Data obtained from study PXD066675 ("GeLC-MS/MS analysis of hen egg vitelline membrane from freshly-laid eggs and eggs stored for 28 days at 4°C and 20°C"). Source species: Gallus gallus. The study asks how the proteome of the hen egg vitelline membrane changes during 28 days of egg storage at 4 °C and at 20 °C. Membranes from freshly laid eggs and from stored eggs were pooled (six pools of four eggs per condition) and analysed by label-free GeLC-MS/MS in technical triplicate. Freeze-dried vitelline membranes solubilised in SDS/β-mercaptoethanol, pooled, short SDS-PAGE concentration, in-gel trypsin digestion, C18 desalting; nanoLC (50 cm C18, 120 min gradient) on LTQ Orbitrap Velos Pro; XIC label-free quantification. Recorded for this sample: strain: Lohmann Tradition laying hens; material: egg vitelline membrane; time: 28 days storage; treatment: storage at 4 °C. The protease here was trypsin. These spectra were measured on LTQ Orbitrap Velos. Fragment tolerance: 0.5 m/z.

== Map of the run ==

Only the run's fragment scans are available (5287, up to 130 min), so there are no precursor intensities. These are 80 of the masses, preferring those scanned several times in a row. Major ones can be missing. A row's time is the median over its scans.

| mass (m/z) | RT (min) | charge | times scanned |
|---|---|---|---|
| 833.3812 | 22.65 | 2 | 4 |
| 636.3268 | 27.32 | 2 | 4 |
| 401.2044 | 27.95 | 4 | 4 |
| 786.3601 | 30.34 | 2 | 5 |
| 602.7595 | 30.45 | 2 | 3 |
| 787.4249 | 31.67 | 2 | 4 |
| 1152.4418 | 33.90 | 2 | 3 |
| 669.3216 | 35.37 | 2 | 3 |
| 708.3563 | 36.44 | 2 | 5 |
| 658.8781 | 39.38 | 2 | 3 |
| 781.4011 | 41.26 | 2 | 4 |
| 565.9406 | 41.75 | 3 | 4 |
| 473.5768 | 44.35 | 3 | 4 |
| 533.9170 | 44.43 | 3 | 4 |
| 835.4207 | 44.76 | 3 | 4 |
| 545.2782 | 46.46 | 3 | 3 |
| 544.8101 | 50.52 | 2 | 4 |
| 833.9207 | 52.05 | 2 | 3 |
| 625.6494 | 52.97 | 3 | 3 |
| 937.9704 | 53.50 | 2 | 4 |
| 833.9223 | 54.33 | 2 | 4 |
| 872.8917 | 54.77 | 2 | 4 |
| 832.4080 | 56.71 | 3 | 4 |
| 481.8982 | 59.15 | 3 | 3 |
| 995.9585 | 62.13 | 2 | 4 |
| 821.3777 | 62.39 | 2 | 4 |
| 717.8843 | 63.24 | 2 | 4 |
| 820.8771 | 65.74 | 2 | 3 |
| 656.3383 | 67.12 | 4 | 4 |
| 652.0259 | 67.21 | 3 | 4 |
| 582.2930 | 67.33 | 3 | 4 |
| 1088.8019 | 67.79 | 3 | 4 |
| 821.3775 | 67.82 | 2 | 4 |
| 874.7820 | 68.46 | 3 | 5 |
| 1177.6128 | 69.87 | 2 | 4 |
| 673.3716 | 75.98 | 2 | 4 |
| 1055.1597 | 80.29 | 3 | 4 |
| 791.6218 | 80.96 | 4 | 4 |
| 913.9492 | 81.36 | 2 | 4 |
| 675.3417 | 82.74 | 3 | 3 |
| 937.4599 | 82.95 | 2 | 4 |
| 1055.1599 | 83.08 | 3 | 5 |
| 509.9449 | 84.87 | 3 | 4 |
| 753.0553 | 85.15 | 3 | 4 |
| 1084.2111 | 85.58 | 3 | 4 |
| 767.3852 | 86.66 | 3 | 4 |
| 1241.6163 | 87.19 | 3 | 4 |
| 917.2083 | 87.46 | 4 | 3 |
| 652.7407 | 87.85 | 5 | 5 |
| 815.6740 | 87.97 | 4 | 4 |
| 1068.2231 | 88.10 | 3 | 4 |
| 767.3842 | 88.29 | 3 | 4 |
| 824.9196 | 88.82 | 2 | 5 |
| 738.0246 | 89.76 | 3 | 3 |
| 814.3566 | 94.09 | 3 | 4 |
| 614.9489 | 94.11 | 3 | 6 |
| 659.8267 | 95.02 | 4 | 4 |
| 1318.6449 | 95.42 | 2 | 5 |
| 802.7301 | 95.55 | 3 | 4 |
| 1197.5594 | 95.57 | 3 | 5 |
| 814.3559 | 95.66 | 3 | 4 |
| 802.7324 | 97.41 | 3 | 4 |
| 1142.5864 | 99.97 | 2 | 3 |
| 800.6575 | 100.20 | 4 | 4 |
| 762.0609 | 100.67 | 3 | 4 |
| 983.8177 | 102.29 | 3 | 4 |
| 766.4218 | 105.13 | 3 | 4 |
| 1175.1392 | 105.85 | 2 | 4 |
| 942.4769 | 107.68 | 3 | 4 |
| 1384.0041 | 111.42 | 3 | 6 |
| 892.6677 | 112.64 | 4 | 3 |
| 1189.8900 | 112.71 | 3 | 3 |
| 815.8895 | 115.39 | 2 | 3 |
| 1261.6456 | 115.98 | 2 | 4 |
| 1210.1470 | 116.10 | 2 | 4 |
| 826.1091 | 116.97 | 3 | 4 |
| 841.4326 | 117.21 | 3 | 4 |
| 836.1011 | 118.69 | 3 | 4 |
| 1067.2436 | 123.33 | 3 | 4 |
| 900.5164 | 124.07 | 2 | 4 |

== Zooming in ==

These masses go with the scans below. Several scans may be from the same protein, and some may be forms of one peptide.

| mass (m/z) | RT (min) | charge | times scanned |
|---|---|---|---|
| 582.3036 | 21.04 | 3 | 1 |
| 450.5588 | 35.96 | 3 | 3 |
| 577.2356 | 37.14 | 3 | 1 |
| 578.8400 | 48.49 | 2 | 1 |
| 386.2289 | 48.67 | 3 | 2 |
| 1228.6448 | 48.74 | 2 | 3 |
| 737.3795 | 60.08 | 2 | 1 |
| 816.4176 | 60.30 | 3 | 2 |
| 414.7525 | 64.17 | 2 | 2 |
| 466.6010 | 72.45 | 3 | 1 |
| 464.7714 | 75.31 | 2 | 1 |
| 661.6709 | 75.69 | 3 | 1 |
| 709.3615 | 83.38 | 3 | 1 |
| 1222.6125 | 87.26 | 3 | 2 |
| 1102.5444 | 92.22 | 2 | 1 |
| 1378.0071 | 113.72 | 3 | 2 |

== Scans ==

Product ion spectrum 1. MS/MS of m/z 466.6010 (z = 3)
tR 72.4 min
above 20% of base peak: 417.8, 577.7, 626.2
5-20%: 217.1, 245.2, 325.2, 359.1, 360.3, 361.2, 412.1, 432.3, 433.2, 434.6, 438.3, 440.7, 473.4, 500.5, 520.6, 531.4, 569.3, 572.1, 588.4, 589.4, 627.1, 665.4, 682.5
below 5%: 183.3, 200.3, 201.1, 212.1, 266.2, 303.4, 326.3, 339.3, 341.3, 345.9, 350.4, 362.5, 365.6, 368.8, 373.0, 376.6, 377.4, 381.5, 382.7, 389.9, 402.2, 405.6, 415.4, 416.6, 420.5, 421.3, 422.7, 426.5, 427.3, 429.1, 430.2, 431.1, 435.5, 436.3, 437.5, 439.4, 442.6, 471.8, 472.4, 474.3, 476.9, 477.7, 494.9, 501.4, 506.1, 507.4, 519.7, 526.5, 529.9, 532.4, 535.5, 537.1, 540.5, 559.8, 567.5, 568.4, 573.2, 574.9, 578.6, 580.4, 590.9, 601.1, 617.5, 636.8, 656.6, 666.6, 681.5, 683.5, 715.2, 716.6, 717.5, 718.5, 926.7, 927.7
Assignment: FPNIPLKDLGQR
Match confidence: 0.99
Source protein: VWFD domain-containing protein (MUC5ACL, A0A8V0ZNE4)
Peaks accounted for:
- 245.2: b2+
- 359.1: y6++
- 360.3: y3+
- 415.4: y7++
- 417.8: y11+++
- 472.4: b4+
- 473.4: y4+
- 474.3: y4+ 13C
- 520.6: y9++
- 569.3: b5+
- 577.7: y10++
- 588.4: y5+
- 589.4: y5+ 13C
- 626.2: y11++
- 665.4: b6-NH3+
- 666.6: b6-NH3+ 13C
- 682.5: b6+
- 683.5: b6+ 13C
- 716.6: y6+
- 926.7: y8+
- 927.7: y8+ 13C

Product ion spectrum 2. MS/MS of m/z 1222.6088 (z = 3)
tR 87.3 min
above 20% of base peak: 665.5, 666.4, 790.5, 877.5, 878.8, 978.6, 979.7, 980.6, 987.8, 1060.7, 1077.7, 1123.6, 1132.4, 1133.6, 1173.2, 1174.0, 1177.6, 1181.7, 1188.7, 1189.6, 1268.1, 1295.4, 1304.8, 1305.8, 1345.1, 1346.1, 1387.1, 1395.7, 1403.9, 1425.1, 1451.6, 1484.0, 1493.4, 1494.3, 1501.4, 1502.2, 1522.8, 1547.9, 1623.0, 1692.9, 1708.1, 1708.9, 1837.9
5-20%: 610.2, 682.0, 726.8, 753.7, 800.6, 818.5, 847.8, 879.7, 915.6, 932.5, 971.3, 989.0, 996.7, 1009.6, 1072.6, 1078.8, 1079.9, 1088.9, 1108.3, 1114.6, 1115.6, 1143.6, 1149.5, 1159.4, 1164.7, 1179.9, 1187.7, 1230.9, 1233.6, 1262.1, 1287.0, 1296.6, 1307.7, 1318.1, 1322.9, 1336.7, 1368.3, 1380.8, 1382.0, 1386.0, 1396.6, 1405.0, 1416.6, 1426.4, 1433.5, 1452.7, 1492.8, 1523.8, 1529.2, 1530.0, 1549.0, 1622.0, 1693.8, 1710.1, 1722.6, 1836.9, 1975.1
Assignment: HSSLNAAHNTVTFAAGLHEC(cam)GSVVQVTPDTLIYR
Match confidence: 0.99
Source protein: Zona pellucida sperm-binding protein 3 (ZP3, P79762)
Peaks accounted for:
- 665.5: y5+
- 666.4: y5+ 13C
- 790.5: b16++ or a8+
- 818.5: b8+
- 877.5: y7+
- 915.6: b18++
- 932.5: b9+
- 978.6: y8+
- 979.7: y8+ 13C
- 987.8: y17++
- 1072.6: y19++ or b31+++
- 1077.7: y9+
- 1078.8: y9+ 13C
- 1108.3: y20++
- 1114.6: b11-H2O+
- 1143.6: y21++
- 1181.7: b23++
- 1187.7: y10-H2O+
- 1188.7: y10-NH3+
- 1189.6: y10-NH3+ 13C
- 1233.6: b12+
- 1268.1: y23++
- 1295.4: b25++
- 1304.8: y11+
- 1305.8: y11+ 13C
- 1345.1: b26++
- 1380.8: b13+
- 1382.0: b13+ 13C
- 1395.7: b27++
- 1403.9: y12+
- 1405.0: y12+ 13C
- 1425.1: y26++
- 1493.4: y27++
- 1501.4: b29++
- 1522.8: b15+
- 1523.8: b15+ 13C
- 1547.9: y14+
- 1549.0: y14+ 13C
- 1692.9: b17+
- 1693.8: b17+ 13C
- 1836.9: y16+

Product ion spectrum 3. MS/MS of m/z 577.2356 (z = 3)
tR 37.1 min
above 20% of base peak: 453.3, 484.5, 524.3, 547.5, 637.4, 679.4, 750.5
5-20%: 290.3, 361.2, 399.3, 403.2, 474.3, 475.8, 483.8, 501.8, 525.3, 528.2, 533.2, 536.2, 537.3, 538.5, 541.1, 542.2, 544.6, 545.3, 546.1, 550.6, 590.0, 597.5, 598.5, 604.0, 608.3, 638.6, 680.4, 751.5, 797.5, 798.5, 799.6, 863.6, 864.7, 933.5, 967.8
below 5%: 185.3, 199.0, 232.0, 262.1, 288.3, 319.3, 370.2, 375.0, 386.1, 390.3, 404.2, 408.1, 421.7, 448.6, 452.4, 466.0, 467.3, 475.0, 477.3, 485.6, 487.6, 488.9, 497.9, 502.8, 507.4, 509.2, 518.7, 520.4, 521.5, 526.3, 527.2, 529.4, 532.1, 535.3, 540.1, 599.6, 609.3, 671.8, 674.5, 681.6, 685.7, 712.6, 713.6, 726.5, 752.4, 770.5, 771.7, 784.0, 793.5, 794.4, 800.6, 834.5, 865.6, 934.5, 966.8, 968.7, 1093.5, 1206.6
Assignment: YDEHEC(cam)VC(cam)IYEGR
Match confidence: 0.99
Source protein: VWFD domain-containing protein (MUC5ACL, A0A8V0ZNE4)
Peaks accounted for:
- 361.2: y3+
- 399.3: y6++
- 408.1: b3+
- 467.3: b7++
- 484.5: y11+++
- 507.4: y4-NH3+
- 524.3: y4+
- 525.3: y4+ 13C
- 538.5: b8-H2O++
- 545.3: b4+
- 547.5: b8++
- 604.0: b9++
- 637.4: y5+
- 638.6: y5+ 13C
- 784.0: y12++
- 797.5: y6+
- 798.5: y6+ 13C
- 933.5: b7+
- 934.5: b7+ 13C
- 1093.5: b8+
- 1206.6: b9+

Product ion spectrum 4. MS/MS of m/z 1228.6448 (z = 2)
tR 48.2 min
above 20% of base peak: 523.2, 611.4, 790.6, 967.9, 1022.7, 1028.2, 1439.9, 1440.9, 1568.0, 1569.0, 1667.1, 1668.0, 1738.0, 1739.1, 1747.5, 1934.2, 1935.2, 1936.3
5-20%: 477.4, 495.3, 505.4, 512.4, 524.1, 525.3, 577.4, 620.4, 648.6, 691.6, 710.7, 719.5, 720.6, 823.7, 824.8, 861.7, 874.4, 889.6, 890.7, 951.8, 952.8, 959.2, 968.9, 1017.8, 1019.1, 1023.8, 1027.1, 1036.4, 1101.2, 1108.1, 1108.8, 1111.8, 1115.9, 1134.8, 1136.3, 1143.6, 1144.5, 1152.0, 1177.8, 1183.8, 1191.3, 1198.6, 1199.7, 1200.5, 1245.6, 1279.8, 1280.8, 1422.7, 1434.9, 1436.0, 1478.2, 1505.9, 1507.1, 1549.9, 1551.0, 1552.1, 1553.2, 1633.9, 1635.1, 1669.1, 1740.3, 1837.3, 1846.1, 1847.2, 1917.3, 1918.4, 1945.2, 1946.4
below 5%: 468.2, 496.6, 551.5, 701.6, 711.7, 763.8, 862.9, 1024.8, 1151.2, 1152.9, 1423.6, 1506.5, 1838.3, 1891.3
Assignment: AVAGSHPVAVQC(cam)QEAQLVVTVHR
Match confidence: 0.99
Source protein: Zona pellucida sperm-binding protein 3 (ZP3, P79762)
Peaks accounted for:
- 495.3: a6+ or y4-NH3+
- 505.4: b6-H2O+
- 512.4: y4+
- 523.2: b6+
- 524.1: b6+ 13C
- 611.4: y5+
- 620.4: b7+
- 691.6: a8+
- 701.6: b8-H2O+
- 710.7: y6+
- 711.7: y6+ 13C
- 719.5: b8+
- 790.6: b9+
- 823.7: y7+
- 824.8: y7+ 13C
- 861.7: a10+
- 889.6: b10+
- 890.7: b10+ 13C
- 951.8: y8+
- 967.9: y17++
- 1017.8: b11+
- 1022.7: y9+
- 1023.8: y9+ 13C
- 1036.4: y18++
- 1108.1: y20++
- 1143.6: y21++
- 1177.8: b12+
- 1279.8: y11+
- 1280.8: y11+ 13C
- 1422.7: y12-NH3+
- 1423.6: y12-NH3+ 13C
- 1434.9: b14+
- 1436.0: b14+ 13C
- 1439.9: y12+
- 1440.9: y12+ 13C
- 1505.9: b15+
- 1549.9: y13-H2O+
- 1551.0: y13-NH3+
- 1552.1: y13-NH3+ 13C
- 1568.0: y13+
- 1569.0: y13+ 13C
- 1633.9: b16+
- 1667.1: y14+
- 1668.0: y14+ 13C
- 1738.0: y15+
- 1739.1: y15+ 13C
- 1846.1: b18+
- 1847.2: b18+ 13C
- 1934.2: y17+
- 1935.2: y17+ 13C
- 1945.2: b19+

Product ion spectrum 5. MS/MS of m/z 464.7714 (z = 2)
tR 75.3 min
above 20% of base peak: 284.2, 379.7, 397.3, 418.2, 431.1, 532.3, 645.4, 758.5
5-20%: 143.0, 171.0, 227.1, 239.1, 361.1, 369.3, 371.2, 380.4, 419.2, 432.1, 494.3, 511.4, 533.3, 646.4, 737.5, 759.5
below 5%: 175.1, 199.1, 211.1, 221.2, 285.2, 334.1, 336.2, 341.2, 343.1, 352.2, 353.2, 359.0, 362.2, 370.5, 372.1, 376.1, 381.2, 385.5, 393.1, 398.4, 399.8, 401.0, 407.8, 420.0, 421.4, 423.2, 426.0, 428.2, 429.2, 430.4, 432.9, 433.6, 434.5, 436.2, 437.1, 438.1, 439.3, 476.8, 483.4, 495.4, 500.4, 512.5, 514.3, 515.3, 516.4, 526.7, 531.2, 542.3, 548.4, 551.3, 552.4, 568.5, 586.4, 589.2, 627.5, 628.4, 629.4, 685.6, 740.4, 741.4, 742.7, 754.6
Assignment: GILLNGWR
Match confidence: 0.99
Source protein: VWFD domain-containing protein (MUC5ACL, A0A8V0ZNE4)
Peaks accounted for:
- 143.0: a2+
- 171.0: b2+
- 175.1: y1+
- 284.2: b3+
- 361.1: y2+
- 362.2: y2+ 13C
- 369.3: a4+
- 379.7: y6++
- 397.3: b4+
- 398.4: b4+ 13C
- 418.2: y3+
- 419.2: y3+ 13C
- 494.3: b5-NH3+
- 495.4: b5-NH3+ 13C
- 511.4: b5+
- 512.5: b5+ 13C
- 515.3: y4-NH3+
- 532.3: y4+
- 533.3: y4+ 13C
- 551.3: b6-NH3+
- 552.4: b6-NH3+ 13C
- 568.5: b6+
- 628.4: y5-NH3+
- 645.4: y5+
- 646.4: y5+ 13C
- 737.5: b7-NH3+
- 741.4: y6-NH3+
- 758.5: y6+
- 759.5: y6+ 13C

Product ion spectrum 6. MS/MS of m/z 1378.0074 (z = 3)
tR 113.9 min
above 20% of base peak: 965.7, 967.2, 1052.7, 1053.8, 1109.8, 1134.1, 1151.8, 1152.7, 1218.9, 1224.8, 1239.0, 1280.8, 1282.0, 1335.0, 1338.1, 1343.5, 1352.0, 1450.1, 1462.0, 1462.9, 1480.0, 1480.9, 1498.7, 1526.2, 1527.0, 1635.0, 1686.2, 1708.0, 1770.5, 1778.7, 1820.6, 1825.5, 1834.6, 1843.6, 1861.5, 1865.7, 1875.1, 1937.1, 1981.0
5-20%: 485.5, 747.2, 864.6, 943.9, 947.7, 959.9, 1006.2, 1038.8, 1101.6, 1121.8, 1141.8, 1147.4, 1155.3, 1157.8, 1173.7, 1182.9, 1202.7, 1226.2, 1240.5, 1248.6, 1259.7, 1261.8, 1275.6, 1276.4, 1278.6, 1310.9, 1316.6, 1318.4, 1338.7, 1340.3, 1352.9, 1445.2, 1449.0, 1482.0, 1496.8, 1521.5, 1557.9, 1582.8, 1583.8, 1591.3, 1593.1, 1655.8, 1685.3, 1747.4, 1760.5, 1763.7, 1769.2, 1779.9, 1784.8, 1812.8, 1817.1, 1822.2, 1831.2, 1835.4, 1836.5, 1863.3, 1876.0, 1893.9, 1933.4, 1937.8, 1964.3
Assignment: LM(ox)SDDWSTERPFTGFQLGDILNIQAEVSTENHVPLR
Match confidence: 0.98
Source protein: Zona pellucida sperm-binding protein 3 (ZP3, P79762)
Peaks accounted for:
- 864.6: y7+
- 947.7: y8-H2O+
- 965.7: y8+
- 967.2: y17++
- 1052.7: y9+
- 1053.8: y9+ 13C
- 1109.8: y20++
- 1151.8: y10+
- 1152.7: y10+ 13C
- 1173.7: y21++
- 1280.8: y11+
- 1352.0: y12+
- 1352.9: y12+ 13C
- 1462.0: y13-H2O+
- 1462.9: y13-NH3+
- 1480.0: y13+
- 1480.9: y13+ 13C
- 1582.8: b13+
- 1591.3: y28++
- 1593.1: y14+
- 1635.0: b29++
- 1685.3: y30++
- 1865.7: b33-H2O++
- 1933.4: y17+

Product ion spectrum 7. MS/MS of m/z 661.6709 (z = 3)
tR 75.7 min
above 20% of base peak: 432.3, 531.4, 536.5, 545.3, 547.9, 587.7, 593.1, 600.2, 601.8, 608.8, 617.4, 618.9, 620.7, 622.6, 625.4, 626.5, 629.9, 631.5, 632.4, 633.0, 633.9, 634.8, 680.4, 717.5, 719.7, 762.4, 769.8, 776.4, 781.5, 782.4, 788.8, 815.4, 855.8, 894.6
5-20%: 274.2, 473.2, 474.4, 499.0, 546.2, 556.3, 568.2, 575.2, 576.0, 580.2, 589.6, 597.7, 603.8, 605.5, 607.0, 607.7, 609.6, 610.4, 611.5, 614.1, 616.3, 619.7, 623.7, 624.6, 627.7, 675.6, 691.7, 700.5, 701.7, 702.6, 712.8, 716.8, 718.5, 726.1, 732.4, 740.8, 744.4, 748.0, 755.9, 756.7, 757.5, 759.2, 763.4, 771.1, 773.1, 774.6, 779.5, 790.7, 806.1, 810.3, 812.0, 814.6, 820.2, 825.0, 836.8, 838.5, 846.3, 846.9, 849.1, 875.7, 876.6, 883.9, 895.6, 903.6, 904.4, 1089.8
Assignment: SWAQKQC(cam)SIITSEVFAK
Match confidence: 0.99
Source protein: VWFD domain-containing protein (MUC5ACL, A0A8V0ZNE4)
Peaks accounted for:
- 274.2: b2+
- 473.2: b4+
- 545.3: b9++
- 547.9: y10++
- 593.1: b10-H2O++ or y5+
- 601.8: b10++
- 633.0: y16+++
- 680.4: y6+
- 755.9: y13++
- 781.5: y7+
- 782.4: y7+ 13C
- 820.2: y14++
- 855.8: y15++
- 894.6: y8+
- 895.6: y8+ 13C

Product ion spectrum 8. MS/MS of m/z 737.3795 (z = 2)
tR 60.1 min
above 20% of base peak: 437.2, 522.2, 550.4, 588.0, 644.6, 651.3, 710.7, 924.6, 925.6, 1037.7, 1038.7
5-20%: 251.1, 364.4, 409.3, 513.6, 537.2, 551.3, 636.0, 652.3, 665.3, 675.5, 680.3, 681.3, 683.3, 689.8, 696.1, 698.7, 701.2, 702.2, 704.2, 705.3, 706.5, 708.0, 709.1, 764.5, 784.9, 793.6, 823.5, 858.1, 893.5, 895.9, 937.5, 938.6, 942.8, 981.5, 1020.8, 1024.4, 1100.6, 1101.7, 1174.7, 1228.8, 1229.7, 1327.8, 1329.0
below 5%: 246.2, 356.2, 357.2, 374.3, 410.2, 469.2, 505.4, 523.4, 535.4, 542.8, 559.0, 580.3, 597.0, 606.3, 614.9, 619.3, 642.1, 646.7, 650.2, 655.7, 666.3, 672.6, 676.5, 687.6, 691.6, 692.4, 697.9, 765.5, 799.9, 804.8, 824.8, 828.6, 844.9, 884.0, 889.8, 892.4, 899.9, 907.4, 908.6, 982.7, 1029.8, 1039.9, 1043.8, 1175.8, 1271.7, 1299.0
Assignment: GELHIC(cam)LNYQVK
Match confidence: 0.99
Source protein: VWFD domain-containing protein (MUC5ACL, A0A8V0ZNE4)
Peaks accounted for:
- 246.2: y2+
- 374.3: y3+
- 409.3: a4+
- 437.2: b4+
- 537.2: y4+
- 550.4: b5+
- 551.3: b5+ 13C
- 588.0: y9++
- 644.6: y10++
- 651.3: y5+
- 652.3: y5+ 13C
- 692.4: b6-H2O+
- 709.1: y11++
- 764.5: y6+
- 765.5: y6+ 13C
- 823.5: b7+
- 924.6: y7+
- 925.6: y7+ 13C
- 937.5: b8+
- 938.6: b8+ 13C
- 1037.7: y8+
- 1038.7: y8+ 13C
- 1100.6: b9+
- 1101.7: b9+ 13C
- 1174.7: y9+
- 1175.8: y9+ 13C
- 1228.8: b10+
- 1229.7: b10+ 13C
- 1327.8: b11+

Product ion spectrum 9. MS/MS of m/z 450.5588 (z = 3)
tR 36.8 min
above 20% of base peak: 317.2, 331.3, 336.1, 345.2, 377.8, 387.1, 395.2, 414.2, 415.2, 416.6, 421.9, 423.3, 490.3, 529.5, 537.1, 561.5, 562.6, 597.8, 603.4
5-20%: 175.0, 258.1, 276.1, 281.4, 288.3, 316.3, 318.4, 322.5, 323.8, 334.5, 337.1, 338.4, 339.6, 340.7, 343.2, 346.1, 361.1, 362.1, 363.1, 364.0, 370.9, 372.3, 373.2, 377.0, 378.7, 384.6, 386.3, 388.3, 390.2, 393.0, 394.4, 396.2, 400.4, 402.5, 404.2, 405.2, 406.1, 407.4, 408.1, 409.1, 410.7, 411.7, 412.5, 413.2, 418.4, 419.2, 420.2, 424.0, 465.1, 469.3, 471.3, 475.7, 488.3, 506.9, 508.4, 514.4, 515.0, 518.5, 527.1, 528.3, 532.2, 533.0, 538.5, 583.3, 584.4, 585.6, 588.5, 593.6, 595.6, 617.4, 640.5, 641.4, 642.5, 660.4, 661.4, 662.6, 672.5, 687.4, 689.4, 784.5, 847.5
Assignment: unidentified

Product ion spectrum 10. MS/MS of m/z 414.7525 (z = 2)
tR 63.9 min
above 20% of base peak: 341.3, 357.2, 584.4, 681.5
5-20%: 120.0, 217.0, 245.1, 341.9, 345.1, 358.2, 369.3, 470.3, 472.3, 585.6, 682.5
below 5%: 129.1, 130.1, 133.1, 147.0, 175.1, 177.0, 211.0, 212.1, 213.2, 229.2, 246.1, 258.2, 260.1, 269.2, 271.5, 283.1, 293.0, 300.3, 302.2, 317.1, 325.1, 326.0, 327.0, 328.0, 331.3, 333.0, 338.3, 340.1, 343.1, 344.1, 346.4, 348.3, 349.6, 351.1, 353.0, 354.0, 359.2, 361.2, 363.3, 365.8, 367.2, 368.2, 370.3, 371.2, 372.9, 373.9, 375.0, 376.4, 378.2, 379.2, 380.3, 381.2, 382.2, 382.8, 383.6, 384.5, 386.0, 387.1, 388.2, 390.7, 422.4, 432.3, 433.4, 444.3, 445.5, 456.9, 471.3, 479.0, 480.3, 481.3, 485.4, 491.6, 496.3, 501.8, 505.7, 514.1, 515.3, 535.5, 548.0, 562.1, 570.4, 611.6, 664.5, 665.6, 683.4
Relative to scan 1, the neutral mass is about 569.29 Da lighter. Recurring here: scan 1's b2+ and b4+. Shifted by that mass, divided by the ion's charge: that scan's y6+ to 147.0 (y1+ here), y8+ to 357.2 (y3+ here), y11++ to 341.3 (y6++ here).
Assignment: FPNIPLK
Match confidence: 0.99
Source protein: VWFD domain-containing protein (MUC5ACL, A0A8V0ZNE4)
Peaks accounted for:
- 130.1: y1-NH3+
- 147.0: y1+
- 217.0: a2+
- 245.1: b2+
- 260.1: y2+
- 341.3: y6++
- 357.2: y3+
- 359.2: b3+
- 444.3: a4+
- 470.3: y4+
- 471.3: y4+ 13C
- 472.3: b4+
- 584.4: y5+
- 681.5: y6+

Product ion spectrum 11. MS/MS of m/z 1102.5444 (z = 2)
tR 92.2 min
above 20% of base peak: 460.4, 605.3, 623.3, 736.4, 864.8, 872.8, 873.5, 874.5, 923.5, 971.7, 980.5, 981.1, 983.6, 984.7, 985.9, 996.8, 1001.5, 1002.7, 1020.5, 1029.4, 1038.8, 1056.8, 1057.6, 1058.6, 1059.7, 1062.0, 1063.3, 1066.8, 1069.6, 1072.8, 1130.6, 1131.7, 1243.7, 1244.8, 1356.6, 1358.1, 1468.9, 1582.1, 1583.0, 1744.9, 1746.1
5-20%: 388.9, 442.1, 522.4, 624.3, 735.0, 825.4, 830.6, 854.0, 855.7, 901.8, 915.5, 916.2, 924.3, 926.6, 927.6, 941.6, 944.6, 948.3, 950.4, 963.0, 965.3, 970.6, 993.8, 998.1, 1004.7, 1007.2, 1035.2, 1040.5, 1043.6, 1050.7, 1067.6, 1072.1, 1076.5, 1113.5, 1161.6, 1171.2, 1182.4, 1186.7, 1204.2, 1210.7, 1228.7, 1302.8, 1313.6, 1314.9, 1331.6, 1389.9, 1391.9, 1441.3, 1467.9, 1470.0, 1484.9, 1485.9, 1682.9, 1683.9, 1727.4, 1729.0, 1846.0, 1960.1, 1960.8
Assignment: FPNTPYQLLEQHITC(cam)NTK
Match confidence: 0.99
Source protein: VWFD domain-containing protein (MUC5ACL, A0A8V0ZNE4)
Peaks accounted for:
- 460.4: b4+
- 522.4: y4+
- 605.3: y5-H2O+
- 623.3: y5+
- 624.3: y5+ 13C
- 736.4: y6+
- 872.8: y14++
- 873.5: y7+
- 874.5: y7+ 13C
- 923.5: y15++
- 1001.5: y8+
- 1002.7: y8+ 13C
- 1029.4: y17++ or b17++
- 1057.6: b9-NH3+
- 1113.5: y9-NH3+
- 1130.6: y9+
- 1131.7: y9+ 13C
- 1243.7: y10+
- 1244.8: y10+ 13C
- 1331.6: b11+
- 1356.6: y11+
- 1468.9: b12+
- 1470.0: b12+ 13C
- 1484.9: y12+
- 1485.9: y12+ 13C
- 1682.9: b14+
- 1683.9: b14+ 13C
- 1744.9: y14+
- 1746.1: y14+ 13C
- 1846.0: y15+
- 1960.1: y16+

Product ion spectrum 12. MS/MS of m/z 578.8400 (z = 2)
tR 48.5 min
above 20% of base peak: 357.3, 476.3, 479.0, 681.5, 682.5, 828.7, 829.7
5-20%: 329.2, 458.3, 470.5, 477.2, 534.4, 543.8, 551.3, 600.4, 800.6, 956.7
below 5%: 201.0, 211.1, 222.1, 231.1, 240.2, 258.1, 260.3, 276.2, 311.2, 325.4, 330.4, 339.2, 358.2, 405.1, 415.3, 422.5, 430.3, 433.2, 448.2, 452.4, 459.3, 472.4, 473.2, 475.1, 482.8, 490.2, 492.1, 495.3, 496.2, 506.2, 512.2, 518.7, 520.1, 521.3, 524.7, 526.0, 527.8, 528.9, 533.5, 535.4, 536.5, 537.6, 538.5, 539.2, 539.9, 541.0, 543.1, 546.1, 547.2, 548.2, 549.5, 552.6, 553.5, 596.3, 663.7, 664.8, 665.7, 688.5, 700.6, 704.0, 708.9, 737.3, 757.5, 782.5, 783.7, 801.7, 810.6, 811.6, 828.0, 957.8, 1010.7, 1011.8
Relative to scan 10, this peptide measures about 328.18 Da heavier. Shared peaks include that scan's y3+, y4+ and y6+. Moved by the same mass: that scan's b4+ to 800.6 (b7+ here).
Assignment: AEKFPNIPLK
Match confidence: 0.99
Source protein: VWFD domain-containing protein (MUC5ACL, A0A8V0ZNE4)
Peaks accounted for:
- 201.0: b2+
- 311.2: b3-H2O+
- 329.2: b3+
- 357.3: y3+
- 358.2: y3+ 13C
- 458.3: b4-H2O+
- 470.5: y4+
- 476.3: b4+
- 477.2: b4+ 13C
- 479.0: y8++
- 681.5: y6+
- 682.5: y6+ 13C
- 800.6: b7+
- 801.7: b7+ 13C
- 810.6: y7-H2O+
- 811.6: y7-H2O+ 13C
- 828.7: y7+
- 829.7: y7+ 13C
- 956.7: y8+
- 957.8: y8+ 13C
- 1010.7: b9+
- 1011.8: b9+ 13C

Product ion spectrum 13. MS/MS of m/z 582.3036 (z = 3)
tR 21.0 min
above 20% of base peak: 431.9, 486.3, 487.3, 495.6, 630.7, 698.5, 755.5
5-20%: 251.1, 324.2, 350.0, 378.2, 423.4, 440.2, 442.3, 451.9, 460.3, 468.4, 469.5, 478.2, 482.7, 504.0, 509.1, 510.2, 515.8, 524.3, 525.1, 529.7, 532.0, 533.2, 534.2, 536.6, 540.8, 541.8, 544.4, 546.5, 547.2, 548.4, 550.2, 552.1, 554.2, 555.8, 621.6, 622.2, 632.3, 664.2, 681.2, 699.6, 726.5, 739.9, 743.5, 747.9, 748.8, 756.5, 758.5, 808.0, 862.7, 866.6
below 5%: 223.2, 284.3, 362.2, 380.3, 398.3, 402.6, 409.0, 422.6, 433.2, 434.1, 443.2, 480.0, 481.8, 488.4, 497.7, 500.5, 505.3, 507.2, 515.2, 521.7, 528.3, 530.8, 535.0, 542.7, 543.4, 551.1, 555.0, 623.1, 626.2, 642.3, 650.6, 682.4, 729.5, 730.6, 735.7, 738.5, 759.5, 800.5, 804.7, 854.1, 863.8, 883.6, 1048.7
Assignment: HLKVTPADQGPDPQNK
Match confidence: 0.99
Source protein: Zona pellucida sperm-binding protein 3 (ZP3, P79762)
Peaks accounted for:
- 251.1: b2+
- 350.0: y6++ or b10+++
- 431.9: b8++
- 478.2: b4+
- 486.3: y4+
- 487.3: y4+ 13C
- 495.6: b9++ or b14+++
- 524.3: b10++
- 630.7: b12++
- 698.5: y6+
- 699.6: y6+ 13C
- 747.9: y14++
- 755.5: y7+
- 756.5: y7+ 13C
- 862.7: b8+
- 863.8: b8+ 13C
- 883.6: y8+

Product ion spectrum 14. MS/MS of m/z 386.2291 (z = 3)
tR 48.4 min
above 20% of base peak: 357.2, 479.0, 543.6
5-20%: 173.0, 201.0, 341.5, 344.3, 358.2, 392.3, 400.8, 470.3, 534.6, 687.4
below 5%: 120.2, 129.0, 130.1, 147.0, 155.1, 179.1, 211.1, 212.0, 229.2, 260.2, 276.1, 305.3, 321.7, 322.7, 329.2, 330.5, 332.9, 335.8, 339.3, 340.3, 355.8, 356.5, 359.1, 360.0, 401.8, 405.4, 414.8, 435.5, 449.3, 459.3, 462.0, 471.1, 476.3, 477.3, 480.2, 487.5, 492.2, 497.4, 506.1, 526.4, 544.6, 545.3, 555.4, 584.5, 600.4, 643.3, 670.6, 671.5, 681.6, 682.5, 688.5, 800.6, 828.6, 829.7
The same neutral mass as scan 12, in a different charge state and at about the same time. Shared peaks include that scan's b2+, b4+, y3+, y4+, y7+ and y8++.
Assignment: AEKFPNIPLK
Match confidence: 0.99
Source protein: VWFD domain-containing protein (MUC5ACL, A0A8V0ZNE4)
Peaks accounted for:
- 147.0: y1+
- 173.0: a2+
- 179.1: y3++
- 201.0: b2+
- 341.5: y6++
- 344.3: b6++
- 357.2: y3+
- 358.2: y3+ 13C
- 400.8: b7++
- 449.3: b8++
- 470.3: y4+
- 476.3: b4+
- 477.3: b4+ 13C
- 479.0: y8++
- 506.1: b9++
- 534.6: y9-H2O++
- 543.6: y9++
- 584.5: y5+
- 687.4: b6+
- 688.5: b6+ 13C
- 828.6: y7+
- 829.7: y7+ 13C

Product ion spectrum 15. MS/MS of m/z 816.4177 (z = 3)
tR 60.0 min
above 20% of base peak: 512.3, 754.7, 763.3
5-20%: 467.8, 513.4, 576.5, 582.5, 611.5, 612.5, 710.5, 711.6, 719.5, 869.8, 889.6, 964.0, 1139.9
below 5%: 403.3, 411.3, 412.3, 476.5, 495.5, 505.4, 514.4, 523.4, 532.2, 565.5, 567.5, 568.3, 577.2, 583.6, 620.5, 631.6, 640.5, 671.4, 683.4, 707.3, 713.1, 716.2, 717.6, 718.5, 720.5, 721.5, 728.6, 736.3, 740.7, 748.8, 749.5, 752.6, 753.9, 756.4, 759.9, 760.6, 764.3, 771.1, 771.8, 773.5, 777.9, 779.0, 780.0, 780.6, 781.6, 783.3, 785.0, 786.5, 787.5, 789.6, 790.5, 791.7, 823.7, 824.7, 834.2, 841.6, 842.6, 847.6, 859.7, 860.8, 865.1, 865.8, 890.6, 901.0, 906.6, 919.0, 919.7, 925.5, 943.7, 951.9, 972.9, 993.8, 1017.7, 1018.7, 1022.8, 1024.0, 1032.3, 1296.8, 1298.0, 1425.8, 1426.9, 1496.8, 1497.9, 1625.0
Relative to scan 4, this peptide measures about 9.04 Da lighter. Shared peaks include scan 4's b8+, b9+, b10+, b11+, y4+, y5+, y6+ and y7+.
Assignment: AVAGSHPVAVQC(triox)QEAQLVVTVHR
Match confidence: 0.90
Source protein: Zona pellucida sperm-binding protein 3 (ZP3, P79762)
Peaks accounted for:
- 411.3: y3+
- 512.3: y4+
- 513.4: y4+ 13C
- 523.4: b6+
- 611.5: y5+
- 612.5: y5+ 13C
- 710.5: y6+
- 711.6: y6+ 13C
- 719.5: b8+
- 720.5: b8+ 13C
- 748.8: b15++
- 790.5: b9+
- 791.7: b9+ 13C
- 823.7: y7+
- 865.1: y15++
- 869.8: b17++
- 889.6: b10+
- 890.6: b10+ 13C
- 1017.7: b11+
- 1018.7: b11+ 13C
- 1296.8: b13+

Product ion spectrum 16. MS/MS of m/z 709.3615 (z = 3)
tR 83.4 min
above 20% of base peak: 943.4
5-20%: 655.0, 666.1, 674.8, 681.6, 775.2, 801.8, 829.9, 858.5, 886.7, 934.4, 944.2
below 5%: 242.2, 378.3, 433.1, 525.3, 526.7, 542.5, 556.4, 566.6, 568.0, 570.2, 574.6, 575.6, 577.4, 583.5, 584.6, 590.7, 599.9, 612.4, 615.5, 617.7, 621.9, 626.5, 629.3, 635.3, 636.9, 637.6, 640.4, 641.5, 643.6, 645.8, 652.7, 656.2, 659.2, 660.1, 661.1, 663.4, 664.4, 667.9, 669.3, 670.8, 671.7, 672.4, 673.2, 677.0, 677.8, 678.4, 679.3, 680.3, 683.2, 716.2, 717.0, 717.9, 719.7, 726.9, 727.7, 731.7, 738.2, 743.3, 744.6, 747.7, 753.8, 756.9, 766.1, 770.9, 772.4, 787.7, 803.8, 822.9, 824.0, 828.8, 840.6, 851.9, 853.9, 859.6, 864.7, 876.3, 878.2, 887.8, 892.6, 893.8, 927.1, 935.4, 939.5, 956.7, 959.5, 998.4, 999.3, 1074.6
Assignment: LQLNNLRAEDTGIYFC(cam)AK
Match confidence: 0.99
Source protein: Ig-like domain-containing protein (A0A8V0XA34)
Peaks accounted for:
- 242.2: b2+
- 378.3: y3+
- 525.3: y4+
- 801.8: b14++
- 858.5: y7+
- 859.6: y7+ 13C
- 886.7: y15++
- 943.4: y16++
- 959.5: y8+
- 1074.6: y9+

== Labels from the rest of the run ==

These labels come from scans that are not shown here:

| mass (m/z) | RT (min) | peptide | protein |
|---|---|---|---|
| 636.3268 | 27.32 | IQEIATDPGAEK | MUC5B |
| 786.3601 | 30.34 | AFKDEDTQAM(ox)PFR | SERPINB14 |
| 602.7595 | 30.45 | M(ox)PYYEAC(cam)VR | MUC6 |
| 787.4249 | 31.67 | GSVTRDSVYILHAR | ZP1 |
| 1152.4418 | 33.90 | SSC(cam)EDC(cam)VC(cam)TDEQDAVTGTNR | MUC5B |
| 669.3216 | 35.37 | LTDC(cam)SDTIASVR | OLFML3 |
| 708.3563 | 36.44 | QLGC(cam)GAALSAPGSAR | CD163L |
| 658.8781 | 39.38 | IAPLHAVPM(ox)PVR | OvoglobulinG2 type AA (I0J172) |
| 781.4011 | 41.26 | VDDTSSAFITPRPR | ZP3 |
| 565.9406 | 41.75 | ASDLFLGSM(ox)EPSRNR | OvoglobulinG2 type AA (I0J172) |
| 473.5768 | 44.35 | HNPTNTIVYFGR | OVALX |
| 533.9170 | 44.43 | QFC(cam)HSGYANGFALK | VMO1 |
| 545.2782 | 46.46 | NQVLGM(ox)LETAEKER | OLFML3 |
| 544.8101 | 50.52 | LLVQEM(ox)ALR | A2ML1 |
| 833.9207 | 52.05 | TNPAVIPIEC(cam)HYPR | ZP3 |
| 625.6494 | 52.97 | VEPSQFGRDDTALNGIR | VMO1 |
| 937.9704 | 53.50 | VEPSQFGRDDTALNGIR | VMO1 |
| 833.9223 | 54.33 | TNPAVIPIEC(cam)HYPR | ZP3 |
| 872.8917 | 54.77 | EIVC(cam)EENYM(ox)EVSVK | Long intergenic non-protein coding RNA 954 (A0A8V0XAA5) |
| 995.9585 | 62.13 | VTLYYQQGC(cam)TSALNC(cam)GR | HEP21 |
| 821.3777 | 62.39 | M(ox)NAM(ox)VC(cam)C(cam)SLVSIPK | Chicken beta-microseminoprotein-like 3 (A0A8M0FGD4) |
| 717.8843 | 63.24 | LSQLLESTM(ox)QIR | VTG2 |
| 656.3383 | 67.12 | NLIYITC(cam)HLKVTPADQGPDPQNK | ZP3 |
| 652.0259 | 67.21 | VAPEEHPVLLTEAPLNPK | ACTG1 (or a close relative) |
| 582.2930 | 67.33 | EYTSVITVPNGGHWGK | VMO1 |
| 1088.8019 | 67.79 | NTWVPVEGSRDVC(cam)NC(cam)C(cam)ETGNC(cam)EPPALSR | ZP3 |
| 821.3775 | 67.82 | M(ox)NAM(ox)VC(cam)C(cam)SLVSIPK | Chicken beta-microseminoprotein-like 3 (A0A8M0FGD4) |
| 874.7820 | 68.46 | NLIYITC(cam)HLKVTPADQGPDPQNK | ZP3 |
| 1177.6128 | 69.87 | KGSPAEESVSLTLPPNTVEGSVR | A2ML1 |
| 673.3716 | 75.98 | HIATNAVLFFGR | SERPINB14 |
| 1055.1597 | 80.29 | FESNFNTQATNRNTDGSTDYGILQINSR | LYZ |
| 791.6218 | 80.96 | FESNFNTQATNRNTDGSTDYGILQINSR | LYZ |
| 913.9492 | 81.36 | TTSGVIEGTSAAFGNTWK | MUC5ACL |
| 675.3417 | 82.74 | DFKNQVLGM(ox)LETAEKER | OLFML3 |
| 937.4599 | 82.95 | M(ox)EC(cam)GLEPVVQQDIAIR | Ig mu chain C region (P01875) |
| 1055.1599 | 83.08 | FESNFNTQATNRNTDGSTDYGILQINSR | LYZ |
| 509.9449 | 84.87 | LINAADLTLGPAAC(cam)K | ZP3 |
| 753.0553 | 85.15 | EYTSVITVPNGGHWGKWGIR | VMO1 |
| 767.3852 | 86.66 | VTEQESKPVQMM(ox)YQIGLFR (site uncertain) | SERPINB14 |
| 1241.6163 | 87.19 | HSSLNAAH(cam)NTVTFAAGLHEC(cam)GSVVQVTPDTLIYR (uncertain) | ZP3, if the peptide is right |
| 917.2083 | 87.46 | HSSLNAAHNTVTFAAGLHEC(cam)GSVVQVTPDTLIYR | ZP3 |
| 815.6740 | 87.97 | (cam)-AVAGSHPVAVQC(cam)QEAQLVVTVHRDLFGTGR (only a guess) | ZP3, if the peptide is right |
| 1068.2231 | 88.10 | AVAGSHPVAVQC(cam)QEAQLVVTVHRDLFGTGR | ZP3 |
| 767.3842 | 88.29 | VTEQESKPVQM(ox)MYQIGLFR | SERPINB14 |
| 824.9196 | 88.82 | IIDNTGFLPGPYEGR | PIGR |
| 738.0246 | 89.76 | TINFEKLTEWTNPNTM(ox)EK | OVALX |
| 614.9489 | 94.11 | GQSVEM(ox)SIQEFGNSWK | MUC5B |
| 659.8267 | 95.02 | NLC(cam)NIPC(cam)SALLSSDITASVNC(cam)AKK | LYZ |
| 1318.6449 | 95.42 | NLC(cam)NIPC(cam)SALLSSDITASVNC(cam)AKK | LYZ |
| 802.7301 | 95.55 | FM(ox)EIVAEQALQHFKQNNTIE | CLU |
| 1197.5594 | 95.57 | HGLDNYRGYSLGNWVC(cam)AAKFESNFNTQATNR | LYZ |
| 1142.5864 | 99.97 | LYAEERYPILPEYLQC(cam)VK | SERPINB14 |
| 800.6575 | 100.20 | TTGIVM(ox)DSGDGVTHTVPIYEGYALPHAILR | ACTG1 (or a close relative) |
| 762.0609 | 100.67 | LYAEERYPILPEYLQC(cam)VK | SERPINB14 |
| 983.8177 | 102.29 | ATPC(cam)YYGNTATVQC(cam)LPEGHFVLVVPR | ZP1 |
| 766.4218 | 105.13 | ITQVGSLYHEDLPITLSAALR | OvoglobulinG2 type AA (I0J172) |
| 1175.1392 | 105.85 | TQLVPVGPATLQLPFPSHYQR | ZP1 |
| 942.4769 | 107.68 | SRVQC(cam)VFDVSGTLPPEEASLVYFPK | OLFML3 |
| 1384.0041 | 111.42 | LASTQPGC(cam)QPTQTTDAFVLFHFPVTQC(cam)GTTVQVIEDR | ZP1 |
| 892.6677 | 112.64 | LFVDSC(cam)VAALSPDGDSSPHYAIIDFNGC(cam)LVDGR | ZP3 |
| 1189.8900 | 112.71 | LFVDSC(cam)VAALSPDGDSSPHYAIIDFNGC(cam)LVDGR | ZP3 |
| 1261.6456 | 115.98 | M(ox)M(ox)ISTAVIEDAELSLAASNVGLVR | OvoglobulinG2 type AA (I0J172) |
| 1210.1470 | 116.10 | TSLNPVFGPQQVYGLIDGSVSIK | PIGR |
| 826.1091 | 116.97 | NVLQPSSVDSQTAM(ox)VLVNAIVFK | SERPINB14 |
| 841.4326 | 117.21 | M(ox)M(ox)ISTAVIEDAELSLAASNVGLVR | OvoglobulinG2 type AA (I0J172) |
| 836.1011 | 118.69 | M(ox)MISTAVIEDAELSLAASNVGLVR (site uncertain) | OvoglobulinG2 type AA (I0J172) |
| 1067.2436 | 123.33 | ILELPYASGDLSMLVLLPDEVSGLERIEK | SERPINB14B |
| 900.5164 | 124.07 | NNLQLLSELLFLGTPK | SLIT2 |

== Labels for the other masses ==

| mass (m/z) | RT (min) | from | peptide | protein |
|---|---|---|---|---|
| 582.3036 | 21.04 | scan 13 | HLKVTPADQGPDPQNK | ZP3 |
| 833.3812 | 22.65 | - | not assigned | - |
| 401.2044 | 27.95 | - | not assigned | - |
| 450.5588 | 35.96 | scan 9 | not assigned | - |
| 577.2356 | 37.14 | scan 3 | YDEHEC(cam)VC(cam)IYEGR | MUC5ACL |
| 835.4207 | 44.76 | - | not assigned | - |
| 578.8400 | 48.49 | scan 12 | AEKFPNIPLK | MUC5ACL |
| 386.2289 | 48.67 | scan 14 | AEKFPNIPLK | MUC5ACL |
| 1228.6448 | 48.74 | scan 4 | AVAGSHPVAVQC(cam)QEAQLVVTVHR | ZP3 |
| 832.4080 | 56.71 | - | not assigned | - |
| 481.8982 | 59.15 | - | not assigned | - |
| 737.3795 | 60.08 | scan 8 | GELHIC(cam)LNYQVK | MUC5ACL |
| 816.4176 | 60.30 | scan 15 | AVAGSHPVAVQC(triox)QEAQLVVTVHR | ZP3 |
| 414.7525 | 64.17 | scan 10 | FPNIPLK | MUC5ACL |
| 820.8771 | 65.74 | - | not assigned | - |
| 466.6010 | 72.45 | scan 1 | FPNIPLKDLGQR | MUC5ACL |
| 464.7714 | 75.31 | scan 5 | GILLNGWR | MUC5ACL |
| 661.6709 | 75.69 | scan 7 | SWAQKQC(cam)SIITSEVFAK | MUC5ACL |
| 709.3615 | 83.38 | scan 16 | LQLNNLRAEDTGIYFC(cam)AK | Ig-like domain-containing protein (A0A8V0XA34) |
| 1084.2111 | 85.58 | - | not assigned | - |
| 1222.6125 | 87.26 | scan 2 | HSSLNAAHNTVTFAAGLHEC(cam)GSVVQVTPDTLIYR | ZP3 |
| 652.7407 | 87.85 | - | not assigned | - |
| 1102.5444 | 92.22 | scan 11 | FPNTPYQLLEQHITC(cam)NTK | MUC5ACL |
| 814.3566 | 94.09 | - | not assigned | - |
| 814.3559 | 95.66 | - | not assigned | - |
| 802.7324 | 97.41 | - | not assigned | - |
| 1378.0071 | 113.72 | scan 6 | LM(ox)SDDWSTERPFTGFQLGDILNIQAEVSTENHVPLR | ZP3 |
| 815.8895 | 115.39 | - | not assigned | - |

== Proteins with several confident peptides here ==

- Scans 1, 3, 5, 7, 8, 10, 11, 12 and 14: 8 peptides of VWFD domain-containing protein (MUC5ACL, A0A8V0ZNE4). These scans cover residues 690-697, 1092-1108, 1266-1278, 1411-1425, 1607-1618 and 1728-1745 of its 2139 residues.
- Scans 2, 4, 6, 13 and 15: 4 peptides of Zona pellucida sperm-binding protein 3 (ZP3, P79762). These scans cover residues 47-69, 92-125, 188-223 and 296-311 of its 437 residues.